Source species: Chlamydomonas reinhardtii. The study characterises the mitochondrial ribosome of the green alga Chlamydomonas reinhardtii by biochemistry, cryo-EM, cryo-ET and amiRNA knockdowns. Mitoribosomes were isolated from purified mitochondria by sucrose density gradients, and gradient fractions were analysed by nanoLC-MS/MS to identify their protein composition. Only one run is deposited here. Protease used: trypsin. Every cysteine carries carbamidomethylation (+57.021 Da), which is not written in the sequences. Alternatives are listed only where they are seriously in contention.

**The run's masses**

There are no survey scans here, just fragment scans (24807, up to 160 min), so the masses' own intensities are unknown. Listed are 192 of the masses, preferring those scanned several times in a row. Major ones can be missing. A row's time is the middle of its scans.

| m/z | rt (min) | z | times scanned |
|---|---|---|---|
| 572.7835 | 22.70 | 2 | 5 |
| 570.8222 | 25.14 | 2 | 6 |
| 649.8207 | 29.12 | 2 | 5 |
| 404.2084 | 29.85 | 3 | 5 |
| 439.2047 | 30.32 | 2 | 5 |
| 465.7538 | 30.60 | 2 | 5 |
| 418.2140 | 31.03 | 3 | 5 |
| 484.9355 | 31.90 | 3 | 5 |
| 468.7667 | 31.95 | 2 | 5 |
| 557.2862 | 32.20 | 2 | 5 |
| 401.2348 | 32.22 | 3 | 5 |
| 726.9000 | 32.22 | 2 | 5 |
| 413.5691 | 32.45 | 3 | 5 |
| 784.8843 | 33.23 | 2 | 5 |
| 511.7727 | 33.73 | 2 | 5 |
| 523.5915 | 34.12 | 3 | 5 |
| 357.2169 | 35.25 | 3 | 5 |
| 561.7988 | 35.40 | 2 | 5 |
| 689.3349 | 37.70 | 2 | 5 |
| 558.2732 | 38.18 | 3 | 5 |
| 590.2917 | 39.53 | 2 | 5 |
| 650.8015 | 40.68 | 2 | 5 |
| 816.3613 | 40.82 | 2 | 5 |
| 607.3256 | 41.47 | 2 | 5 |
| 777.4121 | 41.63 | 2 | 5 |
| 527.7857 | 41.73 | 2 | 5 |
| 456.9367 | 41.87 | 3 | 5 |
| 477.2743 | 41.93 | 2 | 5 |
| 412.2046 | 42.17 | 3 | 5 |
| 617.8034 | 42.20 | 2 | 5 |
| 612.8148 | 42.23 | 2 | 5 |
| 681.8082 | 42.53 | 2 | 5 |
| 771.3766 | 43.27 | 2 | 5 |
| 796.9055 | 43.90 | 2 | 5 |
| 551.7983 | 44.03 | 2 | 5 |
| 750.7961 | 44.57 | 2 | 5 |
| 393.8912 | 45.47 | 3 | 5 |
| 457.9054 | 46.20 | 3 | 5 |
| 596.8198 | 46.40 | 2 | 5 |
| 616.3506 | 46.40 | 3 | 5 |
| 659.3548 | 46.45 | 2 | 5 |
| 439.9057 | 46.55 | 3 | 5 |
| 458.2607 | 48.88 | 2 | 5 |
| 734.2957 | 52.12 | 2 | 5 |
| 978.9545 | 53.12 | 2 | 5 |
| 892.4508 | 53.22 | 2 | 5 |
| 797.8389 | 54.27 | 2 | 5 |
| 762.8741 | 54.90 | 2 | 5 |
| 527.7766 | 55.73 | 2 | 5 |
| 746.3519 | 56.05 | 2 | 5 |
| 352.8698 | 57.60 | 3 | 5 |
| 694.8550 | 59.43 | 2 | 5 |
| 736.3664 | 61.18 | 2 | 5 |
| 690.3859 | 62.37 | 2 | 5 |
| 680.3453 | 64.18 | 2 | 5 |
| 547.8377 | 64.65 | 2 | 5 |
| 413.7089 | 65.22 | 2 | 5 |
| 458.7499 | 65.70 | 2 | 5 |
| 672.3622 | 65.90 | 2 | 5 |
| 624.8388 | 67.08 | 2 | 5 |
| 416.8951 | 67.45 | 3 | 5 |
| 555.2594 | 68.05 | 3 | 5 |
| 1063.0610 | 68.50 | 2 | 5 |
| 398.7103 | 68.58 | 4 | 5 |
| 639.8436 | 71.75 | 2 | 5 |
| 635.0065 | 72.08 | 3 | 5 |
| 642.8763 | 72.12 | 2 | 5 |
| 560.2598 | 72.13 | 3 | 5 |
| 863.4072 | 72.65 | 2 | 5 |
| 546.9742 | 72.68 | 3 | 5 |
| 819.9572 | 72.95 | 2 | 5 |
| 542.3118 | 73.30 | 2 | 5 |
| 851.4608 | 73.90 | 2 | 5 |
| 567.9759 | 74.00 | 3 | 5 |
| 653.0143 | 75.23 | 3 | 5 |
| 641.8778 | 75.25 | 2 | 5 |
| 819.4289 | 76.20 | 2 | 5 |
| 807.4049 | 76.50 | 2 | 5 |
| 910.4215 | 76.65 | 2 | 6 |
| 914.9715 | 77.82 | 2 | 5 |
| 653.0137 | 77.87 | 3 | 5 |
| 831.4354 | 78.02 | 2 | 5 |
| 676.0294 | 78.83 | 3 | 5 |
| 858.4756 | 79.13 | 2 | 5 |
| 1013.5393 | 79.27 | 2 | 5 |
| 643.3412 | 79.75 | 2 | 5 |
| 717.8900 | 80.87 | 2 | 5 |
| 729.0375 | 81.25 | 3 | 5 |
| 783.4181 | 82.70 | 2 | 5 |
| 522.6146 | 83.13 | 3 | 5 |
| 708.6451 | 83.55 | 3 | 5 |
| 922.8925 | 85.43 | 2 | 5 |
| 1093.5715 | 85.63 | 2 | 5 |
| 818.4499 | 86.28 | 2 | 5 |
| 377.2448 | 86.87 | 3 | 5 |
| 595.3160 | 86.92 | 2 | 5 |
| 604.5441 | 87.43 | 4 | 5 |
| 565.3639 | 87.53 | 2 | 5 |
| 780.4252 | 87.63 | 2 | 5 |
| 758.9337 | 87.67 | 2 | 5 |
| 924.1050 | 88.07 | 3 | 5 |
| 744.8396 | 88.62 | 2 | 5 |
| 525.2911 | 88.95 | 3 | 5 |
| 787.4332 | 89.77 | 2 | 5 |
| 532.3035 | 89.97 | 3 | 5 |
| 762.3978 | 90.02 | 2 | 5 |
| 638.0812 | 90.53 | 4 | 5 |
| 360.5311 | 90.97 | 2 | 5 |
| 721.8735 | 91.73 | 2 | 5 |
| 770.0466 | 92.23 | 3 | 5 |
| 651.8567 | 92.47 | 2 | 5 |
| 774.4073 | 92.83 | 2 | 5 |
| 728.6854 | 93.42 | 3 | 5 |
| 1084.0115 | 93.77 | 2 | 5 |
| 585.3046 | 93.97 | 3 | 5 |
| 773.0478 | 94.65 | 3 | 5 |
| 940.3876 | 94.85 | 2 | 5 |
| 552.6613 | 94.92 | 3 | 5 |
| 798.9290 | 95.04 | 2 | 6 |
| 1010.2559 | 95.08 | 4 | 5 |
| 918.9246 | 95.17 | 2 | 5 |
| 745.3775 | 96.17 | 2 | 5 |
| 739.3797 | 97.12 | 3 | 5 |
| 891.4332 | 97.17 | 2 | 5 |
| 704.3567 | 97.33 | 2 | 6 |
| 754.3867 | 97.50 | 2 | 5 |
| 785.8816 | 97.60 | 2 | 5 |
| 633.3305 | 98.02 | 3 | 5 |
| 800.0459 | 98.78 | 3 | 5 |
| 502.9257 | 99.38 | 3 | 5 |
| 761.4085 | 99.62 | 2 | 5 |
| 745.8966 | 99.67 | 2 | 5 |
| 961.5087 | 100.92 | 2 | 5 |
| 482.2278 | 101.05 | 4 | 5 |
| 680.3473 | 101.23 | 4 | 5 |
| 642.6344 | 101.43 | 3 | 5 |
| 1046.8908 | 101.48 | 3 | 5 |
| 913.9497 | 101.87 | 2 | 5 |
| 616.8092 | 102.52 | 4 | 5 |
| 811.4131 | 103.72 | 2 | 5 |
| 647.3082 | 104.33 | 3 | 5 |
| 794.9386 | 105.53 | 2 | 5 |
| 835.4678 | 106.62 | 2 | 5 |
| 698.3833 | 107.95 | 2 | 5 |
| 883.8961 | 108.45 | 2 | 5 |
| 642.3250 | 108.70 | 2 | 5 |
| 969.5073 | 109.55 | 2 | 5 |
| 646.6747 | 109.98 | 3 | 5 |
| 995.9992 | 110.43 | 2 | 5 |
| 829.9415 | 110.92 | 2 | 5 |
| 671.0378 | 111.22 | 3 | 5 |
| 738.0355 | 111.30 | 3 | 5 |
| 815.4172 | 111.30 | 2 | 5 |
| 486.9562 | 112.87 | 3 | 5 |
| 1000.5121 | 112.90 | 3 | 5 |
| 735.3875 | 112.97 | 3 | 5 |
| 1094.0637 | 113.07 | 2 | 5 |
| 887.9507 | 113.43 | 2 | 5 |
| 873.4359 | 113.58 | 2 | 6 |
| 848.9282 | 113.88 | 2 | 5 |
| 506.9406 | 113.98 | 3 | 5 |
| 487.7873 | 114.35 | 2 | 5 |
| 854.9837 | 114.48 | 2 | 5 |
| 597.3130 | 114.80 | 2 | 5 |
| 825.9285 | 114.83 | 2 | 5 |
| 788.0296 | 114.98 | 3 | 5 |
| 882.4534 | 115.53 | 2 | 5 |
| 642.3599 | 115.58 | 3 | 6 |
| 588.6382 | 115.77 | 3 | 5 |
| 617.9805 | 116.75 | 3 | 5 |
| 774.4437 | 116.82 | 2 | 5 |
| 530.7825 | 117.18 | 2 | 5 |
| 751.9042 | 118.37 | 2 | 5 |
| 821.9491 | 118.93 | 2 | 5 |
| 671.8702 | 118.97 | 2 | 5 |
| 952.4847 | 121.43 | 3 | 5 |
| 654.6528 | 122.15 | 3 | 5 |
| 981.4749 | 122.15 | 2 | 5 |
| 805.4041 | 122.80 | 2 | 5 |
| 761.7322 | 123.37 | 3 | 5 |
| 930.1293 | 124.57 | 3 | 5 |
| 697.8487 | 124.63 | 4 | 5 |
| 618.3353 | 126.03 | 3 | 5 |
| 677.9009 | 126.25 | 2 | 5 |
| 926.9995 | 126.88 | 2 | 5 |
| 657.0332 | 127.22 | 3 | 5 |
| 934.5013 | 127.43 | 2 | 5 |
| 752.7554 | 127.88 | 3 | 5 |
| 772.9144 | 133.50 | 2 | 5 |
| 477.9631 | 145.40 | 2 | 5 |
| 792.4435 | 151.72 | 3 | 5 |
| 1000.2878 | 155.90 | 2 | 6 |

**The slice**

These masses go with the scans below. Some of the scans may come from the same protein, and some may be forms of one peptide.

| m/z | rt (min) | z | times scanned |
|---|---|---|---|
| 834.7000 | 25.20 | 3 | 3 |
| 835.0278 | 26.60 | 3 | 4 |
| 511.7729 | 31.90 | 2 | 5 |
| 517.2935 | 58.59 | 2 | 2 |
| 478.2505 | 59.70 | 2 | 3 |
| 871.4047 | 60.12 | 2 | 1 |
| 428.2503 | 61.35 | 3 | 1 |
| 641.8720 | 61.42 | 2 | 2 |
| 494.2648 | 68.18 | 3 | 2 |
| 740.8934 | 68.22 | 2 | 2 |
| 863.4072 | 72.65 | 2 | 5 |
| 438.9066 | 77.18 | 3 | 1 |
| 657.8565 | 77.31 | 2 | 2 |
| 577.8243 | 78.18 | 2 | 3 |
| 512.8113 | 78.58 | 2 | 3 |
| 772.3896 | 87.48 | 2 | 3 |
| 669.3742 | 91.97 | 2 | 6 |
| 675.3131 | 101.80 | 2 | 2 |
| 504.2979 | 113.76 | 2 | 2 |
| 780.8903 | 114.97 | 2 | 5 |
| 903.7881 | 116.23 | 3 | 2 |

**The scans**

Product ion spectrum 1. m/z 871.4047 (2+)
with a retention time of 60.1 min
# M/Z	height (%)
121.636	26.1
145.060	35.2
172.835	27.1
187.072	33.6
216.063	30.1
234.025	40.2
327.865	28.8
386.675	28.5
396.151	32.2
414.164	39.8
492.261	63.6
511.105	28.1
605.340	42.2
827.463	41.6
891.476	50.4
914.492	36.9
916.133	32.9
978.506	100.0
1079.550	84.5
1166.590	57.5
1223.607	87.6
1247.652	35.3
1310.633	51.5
Proposed sequence: SGEGTSGSTSGTQLGM[Oxidation]LR (confidence 0.99)
From: Large ribosomal subunit protein bL25 beta domain-containing protein (CHLRE_02g081450v5, A0A2K3E0K7)
Fragment assignments: 978.506 = y9 | 1223.607 = y12 | 1079.550 = y10 | 492.261 = y4 | 1166.590 = y11 | 1310.633 = y13 | 891.476 = y8 | 605.340 = y5 | 414.164 = b5-H2O | 145.060 = b2 | 187.072 = int GE

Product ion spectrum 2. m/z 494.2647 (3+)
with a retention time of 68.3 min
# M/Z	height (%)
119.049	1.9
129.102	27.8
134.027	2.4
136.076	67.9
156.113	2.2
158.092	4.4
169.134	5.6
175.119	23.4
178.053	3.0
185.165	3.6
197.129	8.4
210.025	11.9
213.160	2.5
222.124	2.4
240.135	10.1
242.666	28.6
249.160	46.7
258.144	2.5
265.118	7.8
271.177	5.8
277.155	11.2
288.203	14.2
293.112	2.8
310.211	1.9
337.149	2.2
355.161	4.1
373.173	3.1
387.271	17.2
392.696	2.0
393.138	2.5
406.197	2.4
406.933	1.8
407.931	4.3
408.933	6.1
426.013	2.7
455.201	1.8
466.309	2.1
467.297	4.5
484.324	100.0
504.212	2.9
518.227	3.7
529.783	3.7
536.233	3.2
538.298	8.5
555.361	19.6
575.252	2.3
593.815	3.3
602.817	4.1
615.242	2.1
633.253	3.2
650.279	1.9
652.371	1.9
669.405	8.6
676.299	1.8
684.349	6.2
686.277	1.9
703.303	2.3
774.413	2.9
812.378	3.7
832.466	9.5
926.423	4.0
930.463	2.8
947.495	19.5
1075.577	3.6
Proposed sequence: LYEKDYNAPVLR (confidence 0.99)
From: Large ribosomal subunit protein bL25 beta domain-containing protein (CHLRE_02g081450v5, A0A2K3E0K7)
Fragment assignments: 484.324 = y4 | 136.076 = immonium Y | 249.160 = a2 | 242.666 = y4++ | 175.119 = y1 | 555.361 = y5 | 947.495 = y8 | 387.271 = y3 | 288.203 = y2 | 277.155 = b2 | 240.135 = int EK-H2O | 832.466 = y7 | 669.405 = y6 | 538.298 = y9++ | 197.129 = int PV | 265.118 = int YE-CO | 684.349 = y11++ | 271.177 = y2-NH3 | 169.134 = int PV-CO | 467.297 = y4-NH3 | 158.092 = y1-NH3 | 602.817 = y10++ | 355.161 = int EKD-H2O | 926.423 = b7 | 812.378 = b6 | 529.783 = y9-NH3++ | 185.165 = int VL-CO | 593.815 = y10-H2O++ | 536.233 = int YEKD | 373.173 = int EKD | 930.463 = y8-NH3 | 293.112 = int YE | 258.144 = int EK | 213.160 = int VL | 393.138 = int DYN | 406.197 = b3 | 652.371 = y6-NH3 | 310.211 = int PVL | 455.201 = b7-NH3++

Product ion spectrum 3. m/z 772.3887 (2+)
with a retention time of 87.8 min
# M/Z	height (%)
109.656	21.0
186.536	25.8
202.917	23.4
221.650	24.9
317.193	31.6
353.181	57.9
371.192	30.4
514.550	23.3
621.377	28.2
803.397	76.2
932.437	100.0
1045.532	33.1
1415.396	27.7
Proposed sequence: ELQQLEGSLNDAAR (confidence 0.90)
From: Large ribosomal subunit protein bL25 beta domain-containing protein (CHLRE_02g081450v5, A0A2K3E0K7)
Fragment assignments: 932.437 = y9 | 803.397 = y8 | 353.181 = b3-H2O | 1045.532 = y10 | 317.193 = y3 | 371.192 = b3

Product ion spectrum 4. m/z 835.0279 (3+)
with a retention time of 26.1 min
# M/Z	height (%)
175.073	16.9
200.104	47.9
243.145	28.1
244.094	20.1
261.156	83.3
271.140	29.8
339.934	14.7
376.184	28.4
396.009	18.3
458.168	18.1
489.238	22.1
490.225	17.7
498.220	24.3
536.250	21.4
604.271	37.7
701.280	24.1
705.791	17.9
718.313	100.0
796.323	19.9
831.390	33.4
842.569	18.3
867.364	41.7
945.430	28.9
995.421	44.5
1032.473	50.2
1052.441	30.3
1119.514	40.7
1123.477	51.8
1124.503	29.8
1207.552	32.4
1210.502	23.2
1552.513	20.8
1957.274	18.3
Proposed sequence: AGAAAGHSEDQGASSSSSNINNNN[Deamidated]NK (confidence 0.95)
From: Large ribosomal subunit protein bL25 beta domain-containing protein (CHLRE_02g081450v5, A0A2K3E0K7)
Fragment assignments: 718.313 = y6 | 261.156 = y2 | 1123.477 = b13 | 1032.473 = y9 | 200.104 = b3 | 995.421 = b11 | 867.364 = b10 | 1119.514 = y10 | 604.271 = y5 | 831.390 = y7 | 1052.441 = b12 | 271.140 = b4 | 945.430 = y8 | 376.184 = y3 | 243.145 = y2-H2O | 498.220 = b11++ | 701.280 = y6-NH3 | 1210.502 = b14 | 244.094 = int DQ | 490.225 = y4 | 175.073 = int SS

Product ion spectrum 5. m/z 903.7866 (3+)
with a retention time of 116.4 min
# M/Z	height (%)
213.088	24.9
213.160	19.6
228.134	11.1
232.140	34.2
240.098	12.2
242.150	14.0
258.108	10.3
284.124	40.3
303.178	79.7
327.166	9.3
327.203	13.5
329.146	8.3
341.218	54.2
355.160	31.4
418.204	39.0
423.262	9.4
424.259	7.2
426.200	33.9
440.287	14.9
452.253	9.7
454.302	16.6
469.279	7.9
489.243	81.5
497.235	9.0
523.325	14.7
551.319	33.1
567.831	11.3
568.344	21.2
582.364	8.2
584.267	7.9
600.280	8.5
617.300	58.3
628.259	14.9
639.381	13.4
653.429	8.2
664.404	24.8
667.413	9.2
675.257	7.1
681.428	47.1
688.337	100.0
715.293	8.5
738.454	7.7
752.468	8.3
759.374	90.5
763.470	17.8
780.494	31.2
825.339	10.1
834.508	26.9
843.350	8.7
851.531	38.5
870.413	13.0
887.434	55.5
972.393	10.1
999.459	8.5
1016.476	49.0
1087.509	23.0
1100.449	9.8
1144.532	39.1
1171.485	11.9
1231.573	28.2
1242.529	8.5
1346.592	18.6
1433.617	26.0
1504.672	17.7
Proposed sequence: VLQLNLVAPDAAASDSGAEQAAQADAGR (confidence 0.99)
From: Large ribosomal subunit protein bL25 beta domain-containing protein (CHLRE_02g081450v5, A0A2K3E0K7)
Fragment assignments: 688.337 = y7 | 759.374 = y8 | 489.243 = y5 | 303.178 = y3 | 617.300 = y6 | 887.434 = y9 | 341.218 = b3 | 1016.476 = y10 | 681.428 = b6 | 284.124 = int APD | 1144.532 = y12 | 418.204 = y4 | 851.531 = b8 | 232.140 = y2 | 426.200 = int PDAAA | 551.319 = b5-NH3 | 355.160 = int APDA | 780.494 = b7 | 1231.573 = y13 | 834.508 = b8-NH3 | 1433.617 = y15 | 213.088 = int PD | 664.404 = b6-NH3 | 1087.509 = y11 | 568.344 = b5 | 213.160 = b2 | 1346.592 = y14 | 763.470 = b7-NH3 | 1504.672 = y16 | 454.302 = b4 | 440.287 = int LNLV | 242.150 = int LQ | 327.203 = int NLV | 870.413 = y9-NH3 | 240.098 = int EQ-H2O | 228.134 = int LN | 258.108 = int EQ | 329.146 = int AEQ | 469.279 = int LQLN

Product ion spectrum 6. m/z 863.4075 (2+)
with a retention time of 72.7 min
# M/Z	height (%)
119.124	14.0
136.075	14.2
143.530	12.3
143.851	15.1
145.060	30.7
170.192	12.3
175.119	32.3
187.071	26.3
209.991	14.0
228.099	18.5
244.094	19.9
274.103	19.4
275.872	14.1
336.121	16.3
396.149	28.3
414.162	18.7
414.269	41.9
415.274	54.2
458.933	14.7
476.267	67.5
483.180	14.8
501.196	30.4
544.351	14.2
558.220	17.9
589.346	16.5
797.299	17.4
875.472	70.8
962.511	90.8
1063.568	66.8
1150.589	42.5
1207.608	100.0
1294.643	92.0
Compared with scan 1, this peptide measures about 15.99 Da lighter. Recurring here: scan 1's b2. Moved by the same mass: scan 1's y4 to 476.267, y5 to 589.346, y8 to 875.472, y9 to 962.511, y10 to 1063.568.
Proposed sequence: SGEGTSGSTSGTQLGMLR (confidence 0.99)
From: Large ribosomal subunit protein bL25 beta domain-containing protein (CHLRE_02g081450v5, A0A2K3E0K7)
Fragment assignments: 1207.608 = y12 | 1294.643 = y13 | 962.511 = y9 | 875.472 = y8 | 476.267 = y4 | 1063.568 = y10 | 1150.589 = y11 | 175.119 = y1 | 145.060 = b2 | 501.196 = b6-H2O | 187.071 = int GE | 244.094 = int GEG | 274.103 = b3 | 414.162 = b5-H2O | 558.220 = b7-H2O | 589.346 = y5

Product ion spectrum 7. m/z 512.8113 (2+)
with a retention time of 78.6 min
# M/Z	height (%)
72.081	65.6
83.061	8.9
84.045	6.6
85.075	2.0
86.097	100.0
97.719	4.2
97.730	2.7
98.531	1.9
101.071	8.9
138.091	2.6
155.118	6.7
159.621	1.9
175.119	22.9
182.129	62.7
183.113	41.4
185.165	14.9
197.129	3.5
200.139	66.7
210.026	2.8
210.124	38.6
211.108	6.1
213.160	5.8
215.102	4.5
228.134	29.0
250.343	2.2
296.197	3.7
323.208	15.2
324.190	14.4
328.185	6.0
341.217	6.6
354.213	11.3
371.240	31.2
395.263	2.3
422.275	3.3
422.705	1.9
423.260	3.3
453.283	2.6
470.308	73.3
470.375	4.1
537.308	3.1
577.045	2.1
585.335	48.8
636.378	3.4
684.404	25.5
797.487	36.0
Proposed sequence: QVLVDVPVR (confidence 0.99)
From: Large ribosomal subunit protein bL25 beta domain-containing protein (CHLRE_02g081450v5, A0A2K3E0K7)
Fragment assignments: 86.097 = immonium L/I | 470.308 = y4 | 200.139 = a2 | 72.081 = immonium V | 585.335 = y5 | 210.124 = b2-H2O | 797.487 = y7 | 371.240 = y3 | 228.134 = b2 | 684.404 = y6 | 175.119 = y1 | 323.208 = b3-H2O | 185.165 = int VL-CO | 324.190 = b3-NH3 | 354.213 = y3-NH3 | 101.071 = a1 | 341.217 = b3 | 84.045 = immonium Q-NH3 | 211.108 = b2-NH3 | 328.185 = int LVD | 213.160 = int VL | 215.102 = int VD | 296.197 = int VPV | 197.129 = int VP | 422.275 = b4-H2O | 423.260 = b4-NH3 | 537.308 = b5-H2O | 453.283 = y4-NH3

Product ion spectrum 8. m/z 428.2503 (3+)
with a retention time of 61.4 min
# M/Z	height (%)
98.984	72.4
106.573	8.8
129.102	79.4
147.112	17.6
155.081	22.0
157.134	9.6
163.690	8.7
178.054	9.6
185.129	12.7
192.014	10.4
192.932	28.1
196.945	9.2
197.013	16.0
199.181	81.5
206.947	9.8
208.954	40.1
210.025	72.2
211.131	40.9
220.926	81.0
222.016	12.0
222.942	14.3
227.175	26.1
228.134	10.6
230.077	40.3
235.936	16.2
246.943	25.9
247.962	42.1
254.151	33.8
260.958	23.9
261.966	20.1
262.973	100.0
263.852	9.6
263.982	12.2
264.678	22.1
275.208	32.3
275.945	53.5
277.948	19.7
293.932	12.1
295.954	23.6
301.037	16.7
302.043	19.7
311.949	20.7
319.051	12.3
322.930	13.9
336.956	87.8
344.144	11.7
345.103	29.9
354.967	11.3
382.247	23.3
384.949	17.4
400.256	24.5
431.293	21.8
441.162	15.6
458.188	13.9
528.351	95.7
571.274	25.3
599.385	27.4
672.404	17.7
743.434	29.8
Proposed sequence: LLNDDLAPGVKK (confidence 0.99)
From: Large ribosomal subunit protein bL25 beta domain-containing protein (CHLRE_02g081450v5, A0A2K3E0K7)
Fragment assignments: 528.351 = y5 | 199.181 = a2 | 129.102 = y1-H2O | 254.151 = int PGV | 275.208 = y2 | 345.103 = int NDD | 599.385 = y6 | 227.175 = b2 | 571.274 = b5 | 382.247 = int PGVK | 264.678 = y5++ | 431.293 = y4 | 147.112 = y1 | 458.188 = int LNDD | 344.144 = int DDL

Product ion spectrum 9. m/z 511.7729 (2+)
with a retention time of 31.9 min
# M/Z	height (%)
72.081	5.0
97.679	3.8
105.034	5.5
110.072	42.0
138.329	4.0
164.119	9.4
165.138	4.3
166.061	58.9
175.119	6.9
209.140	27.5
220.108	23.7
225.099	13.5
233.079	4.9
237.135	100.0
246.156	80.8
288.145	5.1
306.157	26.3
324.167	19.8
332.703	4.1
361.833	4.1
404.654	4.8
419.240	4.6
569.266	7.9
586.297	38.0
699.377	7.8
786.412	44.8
Proposed sequence: VHSLPGADAR (confidence 0.99)
From: Large ribosomal subunit protein bL25 beta domain-containing protein (CHLRE_02g081450v5, A0A2K3E0K7)
Fragment assignments: 237.135 = b2 | 246.156 = y2 | 786.412 = y8 | 110.072 = immonium H | 586.297 = y6 | 209.140 = a2 | 306.157 = b3-H2O | 324.167 = b3 | 225.099 = int HS | 569.266 = y6-NH3 | 699.377 = y7 | 175.119 = y1 | 72.081 = immonium V | 419.240 = b4-H2O

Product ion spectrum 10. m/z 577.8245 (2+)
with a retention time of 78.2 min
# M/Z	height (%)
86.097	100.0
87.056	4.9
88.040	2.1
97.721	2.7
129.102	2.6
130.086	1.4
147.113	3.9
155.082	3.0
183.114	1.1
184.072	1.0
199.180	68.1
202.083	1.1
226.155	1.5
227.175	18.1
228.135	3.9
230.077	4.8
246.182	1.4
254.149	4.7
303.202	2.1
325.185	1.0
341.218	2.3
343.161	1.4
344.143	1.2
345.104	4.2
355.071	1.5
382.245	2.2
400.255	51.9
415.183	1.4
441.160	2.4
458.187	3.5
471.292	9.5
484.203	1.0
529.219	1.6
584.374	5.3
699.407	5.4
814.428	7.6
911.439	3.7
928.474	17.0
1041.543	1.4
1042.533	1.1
Compared with scan 8, this peptide measures about 128.09 Da lighter. Shared peaks include that scan's b2 and y1. Shifted by that mass: that scan's y4 to 303.202 (y3 here), y5 to 400.255 (y4 here), y6 to 471.292 (y5 here).
Proposed sequence: LLNDDLAPGVK (confidence 0.99)
From: Large ribosomal subunit protein bL25 beta domain-containing protein (CHLRE_02g081450v5, A0A2K3E0K7)
Fragment assignments: 86.097 = immonium L/I | 199.180 = a2 | 400.255 = y4 | 227.175 = b2 | 928.474 = y9 | 471.292 = y5 | 814.428 = y8 | 699.407 = y7 | 584.374 = y6 | 87.056 = immonium N | 230.077 = int ND | 254.149 = int PGV | 345.104 = int NDD | 228.135 = int LN | 147.113 = y1 | 911.439 = y9-NH3 | 458.187 = int LNDD | 155.082 = int PG | 129.102 = y1-H2O | 341.218 = b3 | 382.245 = y4-H2O | 88.040 = immonium D | 303.202 = y3 | 246.182 = y2 | 415.183 = int DDLA | 343.161 = int LND | 130.086 = y1-NH3 | 344.143 = int DDL | 202.083 = int ND-CO | 325.185 = int APGV

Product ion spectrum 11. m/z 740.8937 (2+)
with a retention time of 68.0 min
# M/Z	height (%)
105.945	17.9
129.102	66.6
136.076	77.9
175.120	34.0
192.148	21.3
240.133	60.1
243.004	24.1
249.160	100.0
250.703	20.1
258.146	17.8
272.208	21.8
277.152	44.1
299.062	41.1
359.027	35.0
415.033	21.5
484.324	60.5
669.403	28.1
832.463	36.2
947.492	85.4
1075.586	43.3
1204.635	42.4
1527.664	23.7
Same neutral mass as scan 2, at another charge and at about the same time. Recurring here: that scan's b2, y1, y4, y6, y7 and y8.
Proposed sequence: LYEKDYNAPVLR (confidence 0.99)
From: Large ribosomal subunit protein bL25 beta domain-containing protein (CHLRE_02g081450v5, A0A2K3E0K7)
Fragment assignments: 249.160 = a2 | 947.492 = y8 | 136.076 = immonium Y | 484.324 = y4 | 240.133 = int EK-H2O | 277.152 = b2 | 1075.586 = y9 | 1204.635 = y10 | 832.463 = y7 | 175.120 = y1 | 669.403 = y6 | 258.146 = int EK

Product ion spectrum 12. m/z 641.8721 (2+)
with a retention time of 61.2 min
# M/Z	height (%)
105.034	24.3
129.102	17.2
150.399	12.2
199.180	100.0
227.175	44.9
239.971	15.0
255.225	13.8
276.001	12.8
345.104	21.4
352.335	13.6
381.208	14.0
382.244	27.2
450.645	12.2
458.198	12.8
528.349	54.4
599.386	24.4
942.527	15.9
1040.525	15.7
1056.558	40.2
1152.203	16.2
The same neutral mass as scan 8, at another charge and at about the same time. The peaks in common include that scan's b2, y5 and y6.
Proposed sequence: LLNDDLAPGVKK (confidence 0.90)
From: Large ribosomal subunit protein bL25 beta domain-containing protein (CHLRE_02g081450v5, A0A2K3E0K7)
Fragment assignments: 199.180 = a2 | 528.349 = y5 | 227.175 = b2 | 1056.558 = y10 | 382.244 = int PGVK | 599.386 = y6 | 345.104 = int NDD | 129.102 = y1-H2O | 942.527 = y9

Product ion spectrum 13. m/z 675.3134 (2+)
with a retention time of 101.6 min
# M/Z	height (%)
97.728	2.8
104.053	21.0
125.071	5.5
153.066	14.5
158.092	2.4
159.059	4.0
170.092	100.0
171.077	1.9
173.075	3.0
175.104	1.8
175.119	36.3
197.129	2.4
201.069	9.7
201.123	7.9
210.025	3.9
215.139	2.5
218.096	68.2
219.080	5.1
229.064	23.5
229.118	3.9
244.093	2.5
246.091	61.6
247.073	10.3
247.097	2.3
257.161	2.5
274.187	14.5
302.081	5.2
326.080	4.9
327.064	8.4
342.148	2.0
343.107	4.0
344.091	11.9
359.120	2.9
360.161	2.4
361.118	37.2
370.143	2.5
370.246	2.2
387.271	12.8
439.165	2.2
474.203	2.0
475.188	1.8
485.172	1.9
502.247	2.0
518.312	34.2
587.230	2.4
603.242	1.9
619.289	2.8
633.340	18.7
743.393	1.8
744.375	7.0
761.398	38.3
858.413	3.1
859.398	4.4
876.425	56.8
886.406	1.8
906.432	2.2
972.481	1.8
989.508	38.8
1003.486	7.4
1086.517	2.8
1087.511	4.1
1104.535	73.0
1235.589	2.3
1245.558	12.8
Proposed sequence: NMDLDQDMLVR (confidence 0.99)
From: Large ribosomal subunit protein bL25 beta domain-containing protein (CHLRE_02g081450v5, A0A2K3E0K7)
Fragment assignments: 1104.535 = y9 | 218.096 = a2 | 246.091 = b2 | 876.425 = y7 | 989.508 = y8 | 761.398 = y6 | 361.118 = b3 | 175.119 = y1 | 518.312 = y4 | 229.064 = b2-NH3 | 104.053 = immonium M | 633.340 = y5 | 274.187 = y2 | 387.271 = y3 | 344.091 = b3-NH3 | 247.073 = int MD | 201.123 = int DL-CO | 744.375 = y6-NH3 | 219.080 = int MD-CO | 859.398 = y7-NH3 | 1087.511 = y9-NH3 | 343.107 = b3-H2O | 229.118 = int DL | 858.413 = y7-H2O | 359.120 = int DQD | 1086.517 = y9-H2O | 244.093 = int DQ | 257.161 = y2-NH3 | 360.161 = int MDL | 158.092 = y1-NH3 | 370.246 = y3-NH3 | 474.203 = b4 | 743.393 = y6-H2O | 475.188 = int MDLD | 972.481 = y8-NH3

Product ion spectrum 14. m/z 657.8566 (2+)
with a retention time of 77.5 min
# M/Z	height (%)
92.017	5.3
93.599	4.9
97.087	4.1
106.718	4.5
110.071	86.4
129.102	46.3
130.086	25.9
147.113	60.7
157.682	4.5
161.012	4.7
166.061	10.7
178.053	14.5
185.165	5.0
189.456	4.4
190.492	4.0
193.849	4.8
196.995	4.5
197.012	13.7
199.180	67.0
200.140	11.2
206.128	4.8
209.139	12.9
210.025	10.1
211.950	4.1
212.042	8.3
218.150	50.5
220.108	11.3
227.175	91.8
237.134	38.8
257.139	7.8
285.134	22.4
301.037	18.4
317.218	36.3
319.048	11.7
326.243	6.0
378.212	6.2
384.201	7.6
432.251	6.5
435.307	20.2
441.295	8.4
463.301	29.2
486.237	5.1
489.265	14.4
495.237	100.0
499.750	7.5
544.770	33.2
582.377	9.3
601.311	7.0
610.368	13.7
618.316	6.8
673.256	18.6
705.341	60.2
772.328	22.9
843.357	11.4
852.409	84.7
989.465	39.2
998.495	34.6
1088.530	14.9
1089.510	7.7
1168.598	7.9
Proposed sequence: LLVHFSEGDVAK (confidence 0.99)
From: Large ribosomal subunit protein bL25 beta domain-containing protein (CHLRE_02g081450v5, A0A2K3E0K7)
Fragment assignments: 495.237 = y9++ | 227.175 = b2 | 110.071 = immonium H | 852.409 = y8 | 199.180 = a2 | 147.113 = y1 | 705.341 = y7 | 218.150 = y2 | 129.102 = y1-H2O | 989.465 = y9 | 237.134 = int VH | 317.218 = y3 | 998.495 = b9 | 544.770 = y10++ | 463.301 = b4 | 130.086 = y1-NH3 | 285.134 = int HF | 435.307 = a4 | 1088.530 = y10 | 489.265 = y5 | 610.368 = b5 | 209.139 = int VH-CO | 200.140 = y2-H2O | 582.377 = a5 | 1168.598 = b11 | 257.139 = int HF-CO | 384.201 = int VHF | 499.750 = b9++ | 601.311 = y11++ | 618.316 = y6 | 432.251 = y4 | 326.243 = b3 | 486.237 = y9-H2O++

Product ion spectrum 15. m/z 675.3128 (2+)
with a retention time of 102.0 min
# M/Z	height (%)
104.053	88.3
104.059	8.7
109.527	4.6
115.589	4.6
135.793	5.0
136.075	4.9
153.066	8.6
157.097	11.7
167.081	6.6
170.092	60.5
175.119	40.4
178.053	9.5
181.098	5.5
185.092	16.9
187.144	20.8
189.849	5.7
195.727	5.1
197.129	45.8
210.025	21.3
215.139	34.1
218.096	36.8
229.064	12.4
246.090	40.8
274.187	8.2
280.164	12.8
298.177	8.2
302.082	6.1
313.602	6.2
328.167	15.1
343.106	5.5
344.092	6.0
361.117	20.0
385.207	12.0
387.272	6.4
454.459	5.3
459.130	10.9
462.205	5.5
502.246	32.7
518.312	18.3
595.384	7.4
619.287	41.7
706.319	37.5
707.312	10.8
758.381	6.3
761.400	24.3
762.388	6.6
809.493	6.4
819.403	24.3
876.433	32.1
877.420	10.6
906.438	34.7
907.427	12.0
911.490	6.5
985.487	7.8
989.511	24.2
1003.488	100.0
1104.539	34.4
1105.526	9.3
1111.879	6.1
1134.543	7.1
The same precursor as scan 13 and at about the same time. Shared peaks include that scan's y1, y2, y3, y4, y6, y7, y8 and y9.
Proposed sequence: NMDLDQDMLVR (confidence 0.99)
From: Large ribosomal subunit protein bL25 beta domain-containing protein (CHLRE_02g081450v5, A0A2K3E0K7)
Fragment assignments: 104.053 = immonium M | 246.090 = b2 | 175.119 = y1 | 218.096 = a2 | 1104.539 = y9 | 876.433 = y7 | 761.400 = y6 | 989.511 = y8 | 361.117 = b3 | 518.312 = y4 | 229.064 = b2-NH3 | 274.187 = y2 | 387.272 = y3 | 344.092 = b3-NH3 | 343.106 = b3-H2O
Likely interfering peptide: LTMPSLSPTMDR (2+), giving 215.139 = b2 | 619.287 = y5 | 706.319 = y6 | 819.403 = y7 | 906.438 = y8 | 1003.488 = y9

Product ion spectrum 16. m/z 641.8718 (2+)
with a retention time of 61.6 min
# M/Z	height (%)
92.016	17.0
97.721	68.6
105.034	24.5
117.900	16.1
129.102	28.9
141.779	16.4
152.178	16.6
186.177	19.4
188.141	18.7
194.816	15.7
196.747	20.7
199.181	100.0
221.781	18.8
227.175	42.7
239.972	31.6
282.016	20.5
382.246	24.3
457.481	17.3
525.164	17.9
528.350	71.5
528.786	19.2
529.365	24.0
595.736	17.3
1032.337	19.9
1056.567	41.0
The same precursor as scan 12 and at about the same time. Recurring here: scan 12's b2, y5 and y10.
Proposed sequence: LLNDDLAPGVKK (confidence 0.60)
From: Large ribosomal subunit protein bL25 beta domain-containing protein (CHLRE_02g081450v5, A0A2K3E0K7), if the peptide is right
Fragment assignments: 199.181 = a2 | 528.350 = y5 | 227.175 = b2 | 1056.567 = y10 | 129.102 = y1-H2O | 382.246 = int PGVK | 528.786 = y10++

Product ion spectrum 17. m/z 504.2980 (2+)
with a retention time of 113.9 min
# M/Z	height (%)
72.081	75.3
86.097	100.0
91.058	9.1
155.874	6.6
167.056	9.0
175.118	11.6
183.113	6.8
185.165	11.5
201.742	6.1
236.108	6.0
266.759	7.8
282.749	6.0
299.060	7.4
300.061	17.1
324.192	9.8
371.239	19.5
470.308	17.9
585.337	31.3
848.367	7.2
Compared with scan 7, this peptide measures about 17.03 Da lighter. Shared peaks include that scan's y1, y3, y4 and y5. Shifted by that mass: scan 7's b3 to 324.192.
Proposed sequence: [Gln->pyro-Glu]-QVLVDVPVR (confidence 0.99)
From: Large ribosomal subunit protein bL25 beta domain-containing protein (CHLRE_02g081450v5, A0A2K3E0K7)
Fragment assignments: 86.097 = immonium L/I | 72.081 = immonium V | 585.337 = y5 | 371.239 = y3 | 470.308 = y4 | 175.118 = y1 | 324.192 = b3 | 183.113 = a2

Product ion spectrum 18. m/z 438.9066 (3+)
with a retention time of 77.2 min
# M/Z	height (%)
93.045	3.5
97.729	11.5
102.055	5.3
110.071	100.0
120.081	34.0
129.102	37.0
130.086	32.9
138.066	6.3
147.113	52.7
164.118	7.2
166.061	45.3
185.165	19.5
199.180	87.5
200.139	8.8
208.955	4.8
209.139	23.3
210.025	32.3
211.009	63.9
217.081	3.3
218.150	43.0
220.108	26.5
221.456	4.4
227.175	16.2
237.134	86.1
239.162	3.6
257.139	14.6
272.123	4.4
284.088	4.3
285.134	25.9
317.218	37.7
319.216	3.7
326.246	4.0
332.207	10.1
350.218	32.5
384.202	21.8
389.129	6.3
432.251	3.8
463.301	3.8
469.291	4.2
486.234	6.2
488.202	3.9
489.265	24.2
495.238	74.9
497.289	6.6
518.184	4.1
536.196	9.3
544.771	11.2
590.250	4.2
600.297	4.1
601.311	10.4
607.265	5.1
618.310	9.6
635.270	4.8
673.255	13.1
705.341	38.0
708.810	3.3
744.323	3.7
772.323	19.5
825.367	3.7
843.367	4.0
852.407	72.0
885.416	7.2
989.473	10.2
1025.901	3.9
The same neutral mass as scan 14, at another charge and at about the same time. Shared peaks include scan 14's y5, y6, y7, y8, y9, y9++, y10++ and y11++.
Proposed sequence: LLVHFSEGDVAK (confidence 0.99)
From: Large ribosomal subunit protein bL25 beta domain-containing protein (CHLRE_02g081450v5, A0A2K3E0K7)
Fragment assignments: 110.071 = immonium H | 199.180 = a2 | 237.134 = int VH | 495.238 = y9++ | 852.407 = y8 | 147.113 = y1 | 218.150 = y2 | 705.341 = y7 | 317.218 = y3 | 129.102 = y1-H2O | 120.081 = immonium F | 130.086 = y1-NH3 | 350.218 = int LVH | 285.134 = int HF | 489.265 = y5 | 209.139 = int VH-CO | 384.202 = int VHF | 227.175 = b2 | 257.139 = int HF-CO | 544.771 = y10++ | 601.311 = y11++ | 989.473 = y9 | 618.310 = y6 | 200.139 = y2-H2O | 497.289 = int LVHF | 389.129 = int SEGD | 486.234 = y9-H2O++ | 102.055 = immonium E | 272.123 = int GDV | 600.297 = y6-H2O | 326.246 = b3 | 463.301 = b4 | 432.251 = y4 | 217.081 = int SE

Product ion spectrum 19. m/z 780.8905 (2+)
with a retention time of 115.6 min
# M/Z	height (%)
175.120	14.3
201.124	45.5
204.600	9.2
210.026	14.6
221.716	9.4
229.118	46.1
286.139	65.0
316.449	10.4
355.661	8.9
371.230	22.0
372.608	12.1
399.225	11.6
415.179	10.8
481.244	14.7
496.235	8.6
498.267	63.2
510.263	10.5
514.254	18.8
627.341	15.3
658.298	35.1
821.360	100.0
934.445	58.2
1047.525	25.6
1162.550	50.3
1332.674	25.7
Proposed sequence: VEGLDLIYCPPER (confidence 0.99)
From: Large ribosomal subunit protein bL25 beta domain-containing protein (CHLRE_02g081450v5, A0A2K3E0K7)
Fragment assignments: 821.360 = y6 | 286.139 = b3 | 498.267 = y4 | 934.445 = y7 | 1162.550 = y9 | 229.118 = b2 | 201.124 = a2 | 658.298 = y5 | 1332.674 = y11 | 1047.525 = y8 | 371.230 = a4 | 514.254 = b5 | 627.341 = b6 | 481.244 = y4-NH3 | 175.120 = y1 | 399.225 = b4 | 496.235 = b5-H2O

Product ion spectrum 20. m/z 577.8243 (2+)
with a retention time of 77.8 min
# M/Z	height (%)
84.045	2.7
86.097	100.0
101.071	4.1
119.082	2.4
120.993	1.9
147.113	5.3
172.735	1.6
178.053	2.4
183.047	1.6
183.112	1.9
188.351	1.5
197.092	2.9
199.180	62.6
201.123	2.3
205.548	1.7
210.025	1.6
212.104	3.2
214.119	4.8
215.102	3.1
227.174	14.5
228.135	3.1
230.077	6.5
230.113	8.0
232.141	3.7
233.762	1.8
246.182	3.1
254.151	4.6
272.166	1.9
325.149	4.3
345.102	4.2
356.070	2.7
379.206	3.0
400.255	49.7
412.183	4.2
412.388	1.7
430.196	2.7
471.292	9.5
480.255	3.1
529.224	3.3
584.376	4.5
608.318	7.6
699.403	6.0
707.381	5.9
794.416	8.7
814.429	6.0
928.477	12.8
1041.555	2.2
The same precursor as scan 10 and at about the same time. The peaks in common include that scan's y1, y2, y4, y5, y6, y7, y8 and y9.
Proposed sequence: LLNDDLAPGVK (confidence 0.99)
From: Large ribosomal subunit protein bL25 beta domain-containing protein (CHLRE_02g081450v5, A0A2K3E0K7)
Fragment assignments: 86.097 = immonium L/I | 199.180 = a2 | 400.255 = y4 | 227.174 = b2 | 928.477 = y9 | 471.292 = y5 | 230.077 = int ND | 699.403 = y7 | 814.429 = y8 | 147.113 = y1 | 254.151 = int PGV | 584.376 = y6 | 345.102 = int NDD | 228.135 = int LN | 246.182 = y2 | 1041.555 = y10

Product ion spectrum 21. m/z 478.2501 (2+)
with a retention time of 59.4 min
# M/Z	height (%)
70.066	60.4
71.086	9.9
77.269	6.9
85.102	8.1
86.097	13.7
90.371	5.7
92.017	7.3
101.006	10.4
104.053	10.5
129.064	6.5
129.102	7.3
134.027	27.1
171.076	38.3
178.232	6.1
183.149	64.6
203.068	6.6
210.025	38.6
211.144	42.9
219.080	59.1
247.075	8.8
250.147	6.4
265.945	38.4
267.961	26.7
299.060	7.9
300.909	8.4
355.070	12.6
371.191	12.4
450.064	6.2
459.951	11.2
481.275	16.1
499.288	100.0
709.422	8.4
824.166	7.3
Proposed sequence: no peptide assigned

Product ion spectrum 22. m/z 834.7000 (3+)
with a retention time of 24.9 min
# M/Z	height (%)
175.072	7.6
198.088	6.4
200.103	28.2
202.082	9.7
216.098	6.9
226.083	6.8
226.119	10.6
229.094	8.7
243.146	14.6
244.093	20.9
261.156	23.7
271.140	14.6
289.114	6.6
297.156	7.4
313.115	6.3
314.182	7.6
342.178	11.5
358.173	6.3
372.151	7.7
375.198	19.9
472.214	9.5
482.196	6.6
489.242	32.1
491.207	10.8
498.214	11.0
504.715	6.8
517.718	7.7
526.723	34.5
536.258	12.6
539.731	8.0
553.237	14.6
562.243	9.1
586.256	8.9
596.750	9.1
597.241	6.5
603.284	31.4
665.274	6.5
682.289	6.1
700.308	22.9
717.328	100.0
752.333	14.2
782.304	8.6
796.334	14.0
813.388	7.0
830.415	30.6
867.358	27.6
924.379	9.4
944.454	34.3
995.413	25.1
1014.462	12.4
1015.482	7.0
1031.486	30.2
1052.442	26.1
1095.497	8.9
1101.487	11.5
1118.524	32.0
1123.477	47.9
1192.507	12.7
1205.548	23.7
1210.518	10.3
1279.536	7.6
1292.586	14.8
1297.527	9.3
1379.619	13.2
Relative to scan 4, the neutral mass is about 0.98 Da lighter. The peaks in common include scan 4's b4, b10, b11, b11++, b12, b13, b14 and y2. Moved by the same mass: scan 4's y3 to 375.198, y4 to 489.242, y5 to 603.284, y6 to 717.328, y7 to 830.415.
Proposed sequence: AGAAAGHSEDQGASSSSSNINNNNNK (confidence 0.99)
From: Large ribosomal subunit protein bL25 beta domain-containing protein (CHLRE_02g081450v5, A0A2K3E0K7)
Fragment assignments: 717.328 = y6 | 1123.477 = b13 | 526.723 = b12++ | 944.454 = y8 | 489.242 = y4 | 1118.524 = y10 | 603.284 = y5 | 830.415 = y7 | 1031.486 = y9 | 200.103 = b3 | 867.358 = b10 | 1052.442 = b12 | 995.413 = b11 | 1205.548 = y11 | 261.156 = y2 | 700.308 = y6-NH3 | 244.093 = int DQ | 375.198 = y3 | 1292.586 = y12 | 243.146 = y2-H2O | 271.140 = b4 | 553.237 = b13-H2O++ | 752.333 = b9 | 1379.619 = y13 | 1192.507 = b14-H2O | 536.258 = b7 | 1014.462 = y9-NH3 | 1101.487 = y10-NH3 | 342.178 = b5 | 498.214 = b11++ | 1210.518 = b14 | 202.082 = int SN | 472.214 = y4-NH3 | 1297.527 = b15 | 596.750 = b14-H2O++ | 562.243 = b13++ | 586.256 = y5-NH3 | 229.094 = int NN | 517.718 = b12-H2O++ | 372.151 = int DQGA | 314.182 = a5 | 175.072 = int SS | 1279.536 = b15-H2O | 813.388 = y7-NH3 | 216.098 = int GAS | 289.114 = int SSN | 597.241 = b14-NH3++ | 198.088 = int GAS-H2O | 358.173 = y3-NH3

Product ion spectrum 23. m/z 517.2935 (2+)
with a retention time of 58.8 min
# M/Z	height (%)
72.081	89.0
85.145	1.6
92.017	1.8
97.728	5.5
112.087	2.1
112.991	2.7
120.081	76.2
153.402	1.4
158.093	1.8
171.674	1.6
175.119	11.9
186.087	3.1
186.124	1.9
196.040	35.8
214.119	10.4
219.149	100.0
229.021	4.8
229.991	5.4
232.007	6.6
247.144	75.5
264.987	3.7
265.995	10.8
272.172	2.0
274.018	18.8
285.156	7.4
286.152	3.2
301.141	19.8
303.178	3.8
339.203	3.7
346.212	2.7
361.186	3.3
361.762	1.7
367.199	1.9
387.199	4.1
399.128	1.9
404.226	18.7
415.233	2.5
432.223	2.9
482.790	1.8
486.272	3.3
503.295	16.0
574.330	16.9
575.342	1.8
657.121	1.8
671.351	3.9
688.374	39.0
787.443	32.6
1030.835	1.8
Proposed sequence: VFVNAVTQR (confidence 0.99)
From: Large ribosomal subunit protein bL25 beta domain-containing protein (CHLRE_02g081450v5, A0A2K3E0K7)
Fragment assignments: 219.149 = a2 | 72.081 = immonium V | 120.081 = immonium F | 247.144 = b2 | 688.374 = y6 | 787.443 = y7 | 404.226 = y3 | 574.330 = y5 | 503.295 = y4 | 175.119 = y1 | 214.119 = int VN | 285.156 = int VNA | 387.199 = y3-NH3 | 671.351 = y6-NH3 | 303.178 = y2 | 486.272 = y4-NH3 | 361.186 = int FVN | 286.152 = y2-NH3 | 186.087 = int NA | 432.223 = int FVNA | 346.212 = b3 | 112.087 = immonium R-NH3 | 186.124 = int VN-CO | 158.093 = y1-NH3

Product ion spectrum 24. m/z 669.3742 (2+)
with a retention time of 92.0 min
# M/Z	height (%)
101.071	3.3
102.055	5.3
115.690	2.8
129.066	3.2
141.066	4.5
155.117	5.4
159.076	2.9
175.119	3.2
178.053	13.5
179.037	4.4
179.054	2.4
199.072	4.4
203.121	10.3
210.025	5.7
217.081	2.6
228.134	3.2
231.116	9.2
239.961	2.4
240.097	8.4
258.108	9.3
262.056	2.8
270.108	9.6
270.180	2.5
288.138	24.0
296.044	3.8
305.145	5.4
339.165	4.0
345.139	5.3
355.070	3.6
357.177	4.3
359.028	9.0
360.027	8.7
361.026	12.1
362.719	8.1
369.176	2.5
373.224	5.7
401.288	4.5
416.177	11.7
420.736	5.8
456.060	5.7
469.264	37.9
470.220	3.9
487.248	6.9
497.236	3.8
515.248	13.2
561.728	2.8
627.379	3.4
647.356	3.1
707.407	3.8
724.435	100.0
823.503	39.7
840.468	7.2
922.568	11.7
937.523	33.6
Proposed sequence: ASEQVVPPEILR (confidence 0.99)
From: Large ribosomal subunit protein bL25 beta domain-containing protein (CHLRE_02g081450v5, A0A2K3E0K7)
Fragment assignments: 724.435 = y6 | 823.503 = y7 | 515.248 = b5 | 416.177 = b4 | 922.568 = y8 | 270.108 = b3-H2O | 258.108 = int EQ | 240.097 = int EQ-H2O | 362.719 = y6++ | 487.248 = a5 | 102.055 = immonium E | 345.139 = int SEQ | 141.066 = b2-H2O | 401.288 = y3 | 199.072 = int SE-H2O | 357.177 = int EQV | 339.165 = int EQV-H2O | 707.407 = y6-NH3 | 497.236 = b5-H2O | 627.379 = y5 | 101.071 = immonium Q | 228.134 = int QV | 175.119 = y1 | 159.076 = b2 | 217.081 = int SE

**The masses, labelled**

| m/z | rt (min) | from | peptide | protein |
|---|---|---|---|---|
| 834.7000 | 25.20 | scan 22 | AGAAAGHSEDQGASSSSSNINNNNNK | Large ribosomal subunit protein bL25 beta domain-containing protein (A0A2K3E0K7) |
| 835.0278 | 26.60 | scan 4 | AGAAAGHSEDQGASSSSSNINNNN[Deamidated]NK | Large ribosomal subunit protein bL25 beta domain-containing protein (A0A2K3E0K7) |
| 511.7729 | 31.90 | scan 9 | VHSLPGADAR | Large ribosomal subunit protein bL25 beta domain-containing protein (A0A2K3E0K7) |
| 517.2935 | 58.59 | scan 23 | VFVNAVTQR | Large ribosomal subunit protein bL25 beta domain-containing protein (A0A2K3E0K7) |
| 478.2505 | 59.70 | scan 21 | unassigned | - |
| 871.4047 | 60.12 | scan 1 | SGEGTSGSTSGTQLGM[Oxidation]LR | Large ribosomal subunit protein bL25 beta domain-containing protein (A0A2K3E0K7) |
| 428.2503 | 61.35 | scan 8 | LLNDDLAPGVKK | Large ribosomal subunit protein bL25 beta domain-containing protein (A0A2K3E0K7) |
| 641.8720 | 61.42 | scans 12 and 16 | LLNDDLAPGVKK | Large ribosomal subunit protein bL25 beta domain-containing protein (A0A2K3E0K7) |
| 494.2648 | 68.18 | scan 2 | LYEKDYNAPVLR | Large ribosomal subunit protein bL25 beta domain-containing protein (A0A2K3E0K7) |
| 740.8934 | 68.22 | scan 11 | LYEKDYNAPVLR | Large ribosomal subunit protein bL25 beta domain-containing protein (A0A2K3E0K7) |
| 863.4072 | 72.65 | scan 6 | SGEGTSGSTSGTQLGMLR | Large ribosomal subunit protein bL25 beta domain-containing protein (A0A2K3E0K7) |
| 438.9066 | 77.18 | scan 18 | LLVHFSEGDVAK | Large ribosomal subunit protein bL25 beta domain-containing protein (A0A2K3E0K7) |
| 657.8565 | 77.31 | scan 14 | LLVHFSEGDVAK | Large ribosomal subunit protein bL25 beta domain-containing protein (A0A2K3E0K7) |
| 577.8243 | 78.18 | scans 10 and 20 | LLNDDLAPGVK | Large ribosomal subunit protein bL25 beta domain-containing protein (A0A2K3E0K7) |
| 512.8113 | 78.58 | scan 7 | QVLVDVPVR | Large ribosomal subunit protein bL25 beta domain-containing protein (A0A2K3E0K7) |
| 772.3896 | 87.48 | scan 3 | ELQQLEGSLNDAAR | Large ribosomal subunit protein bL25 beta domain-containing protein (A0A2K3E0K7) |
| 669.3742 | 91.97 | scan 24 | ASEQVVPPEILR | Large ribosomal subunit protein bL25 beta domain-containing protein (A0A2K3E0K7) |
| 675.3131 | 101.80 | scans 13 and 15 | NMDLDQDMLVR | Large ribosomal subunit protein bL25 beta domain-containing protein (A0A2K3E0K7) |
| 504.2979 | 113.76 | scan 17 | [Gln->pyro-Glu]-QVLVDVPVR | Large ribosomal subunit protein bL25 beta domain-containing protein (A0A2K3E0K7) |
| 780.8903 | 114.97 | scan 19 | VEGLDLIYCPPER | Large ribosomal subunit protein bL25 beta domain-containing protein (A0A2K3E0K7) |
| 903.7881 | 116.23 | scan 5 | VLQLNLVAPDAAASDSGAEQAAQADAGR | Large ribosomal subunit protein bL25 beta domain-containing protein (A0A2K3E0K7) |

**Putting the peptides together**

- Scans 1, 2, 3, 4, 5, 6, 7, 8, 9, 10, 11, 12, 13, 14, 15, 17, 18, 19, 20, 22, 23 and 24: 14 peptides of Large ribosomal subunit protein bL25 beta domain-containing protein (CHLRE_02g081450v5, A0A2K3E0K7). These scans cover residues 58-83, 143-190, 204-249, 255-297, 327-337 and 347-358 of its 366 residues. Scan 16 may belong here too.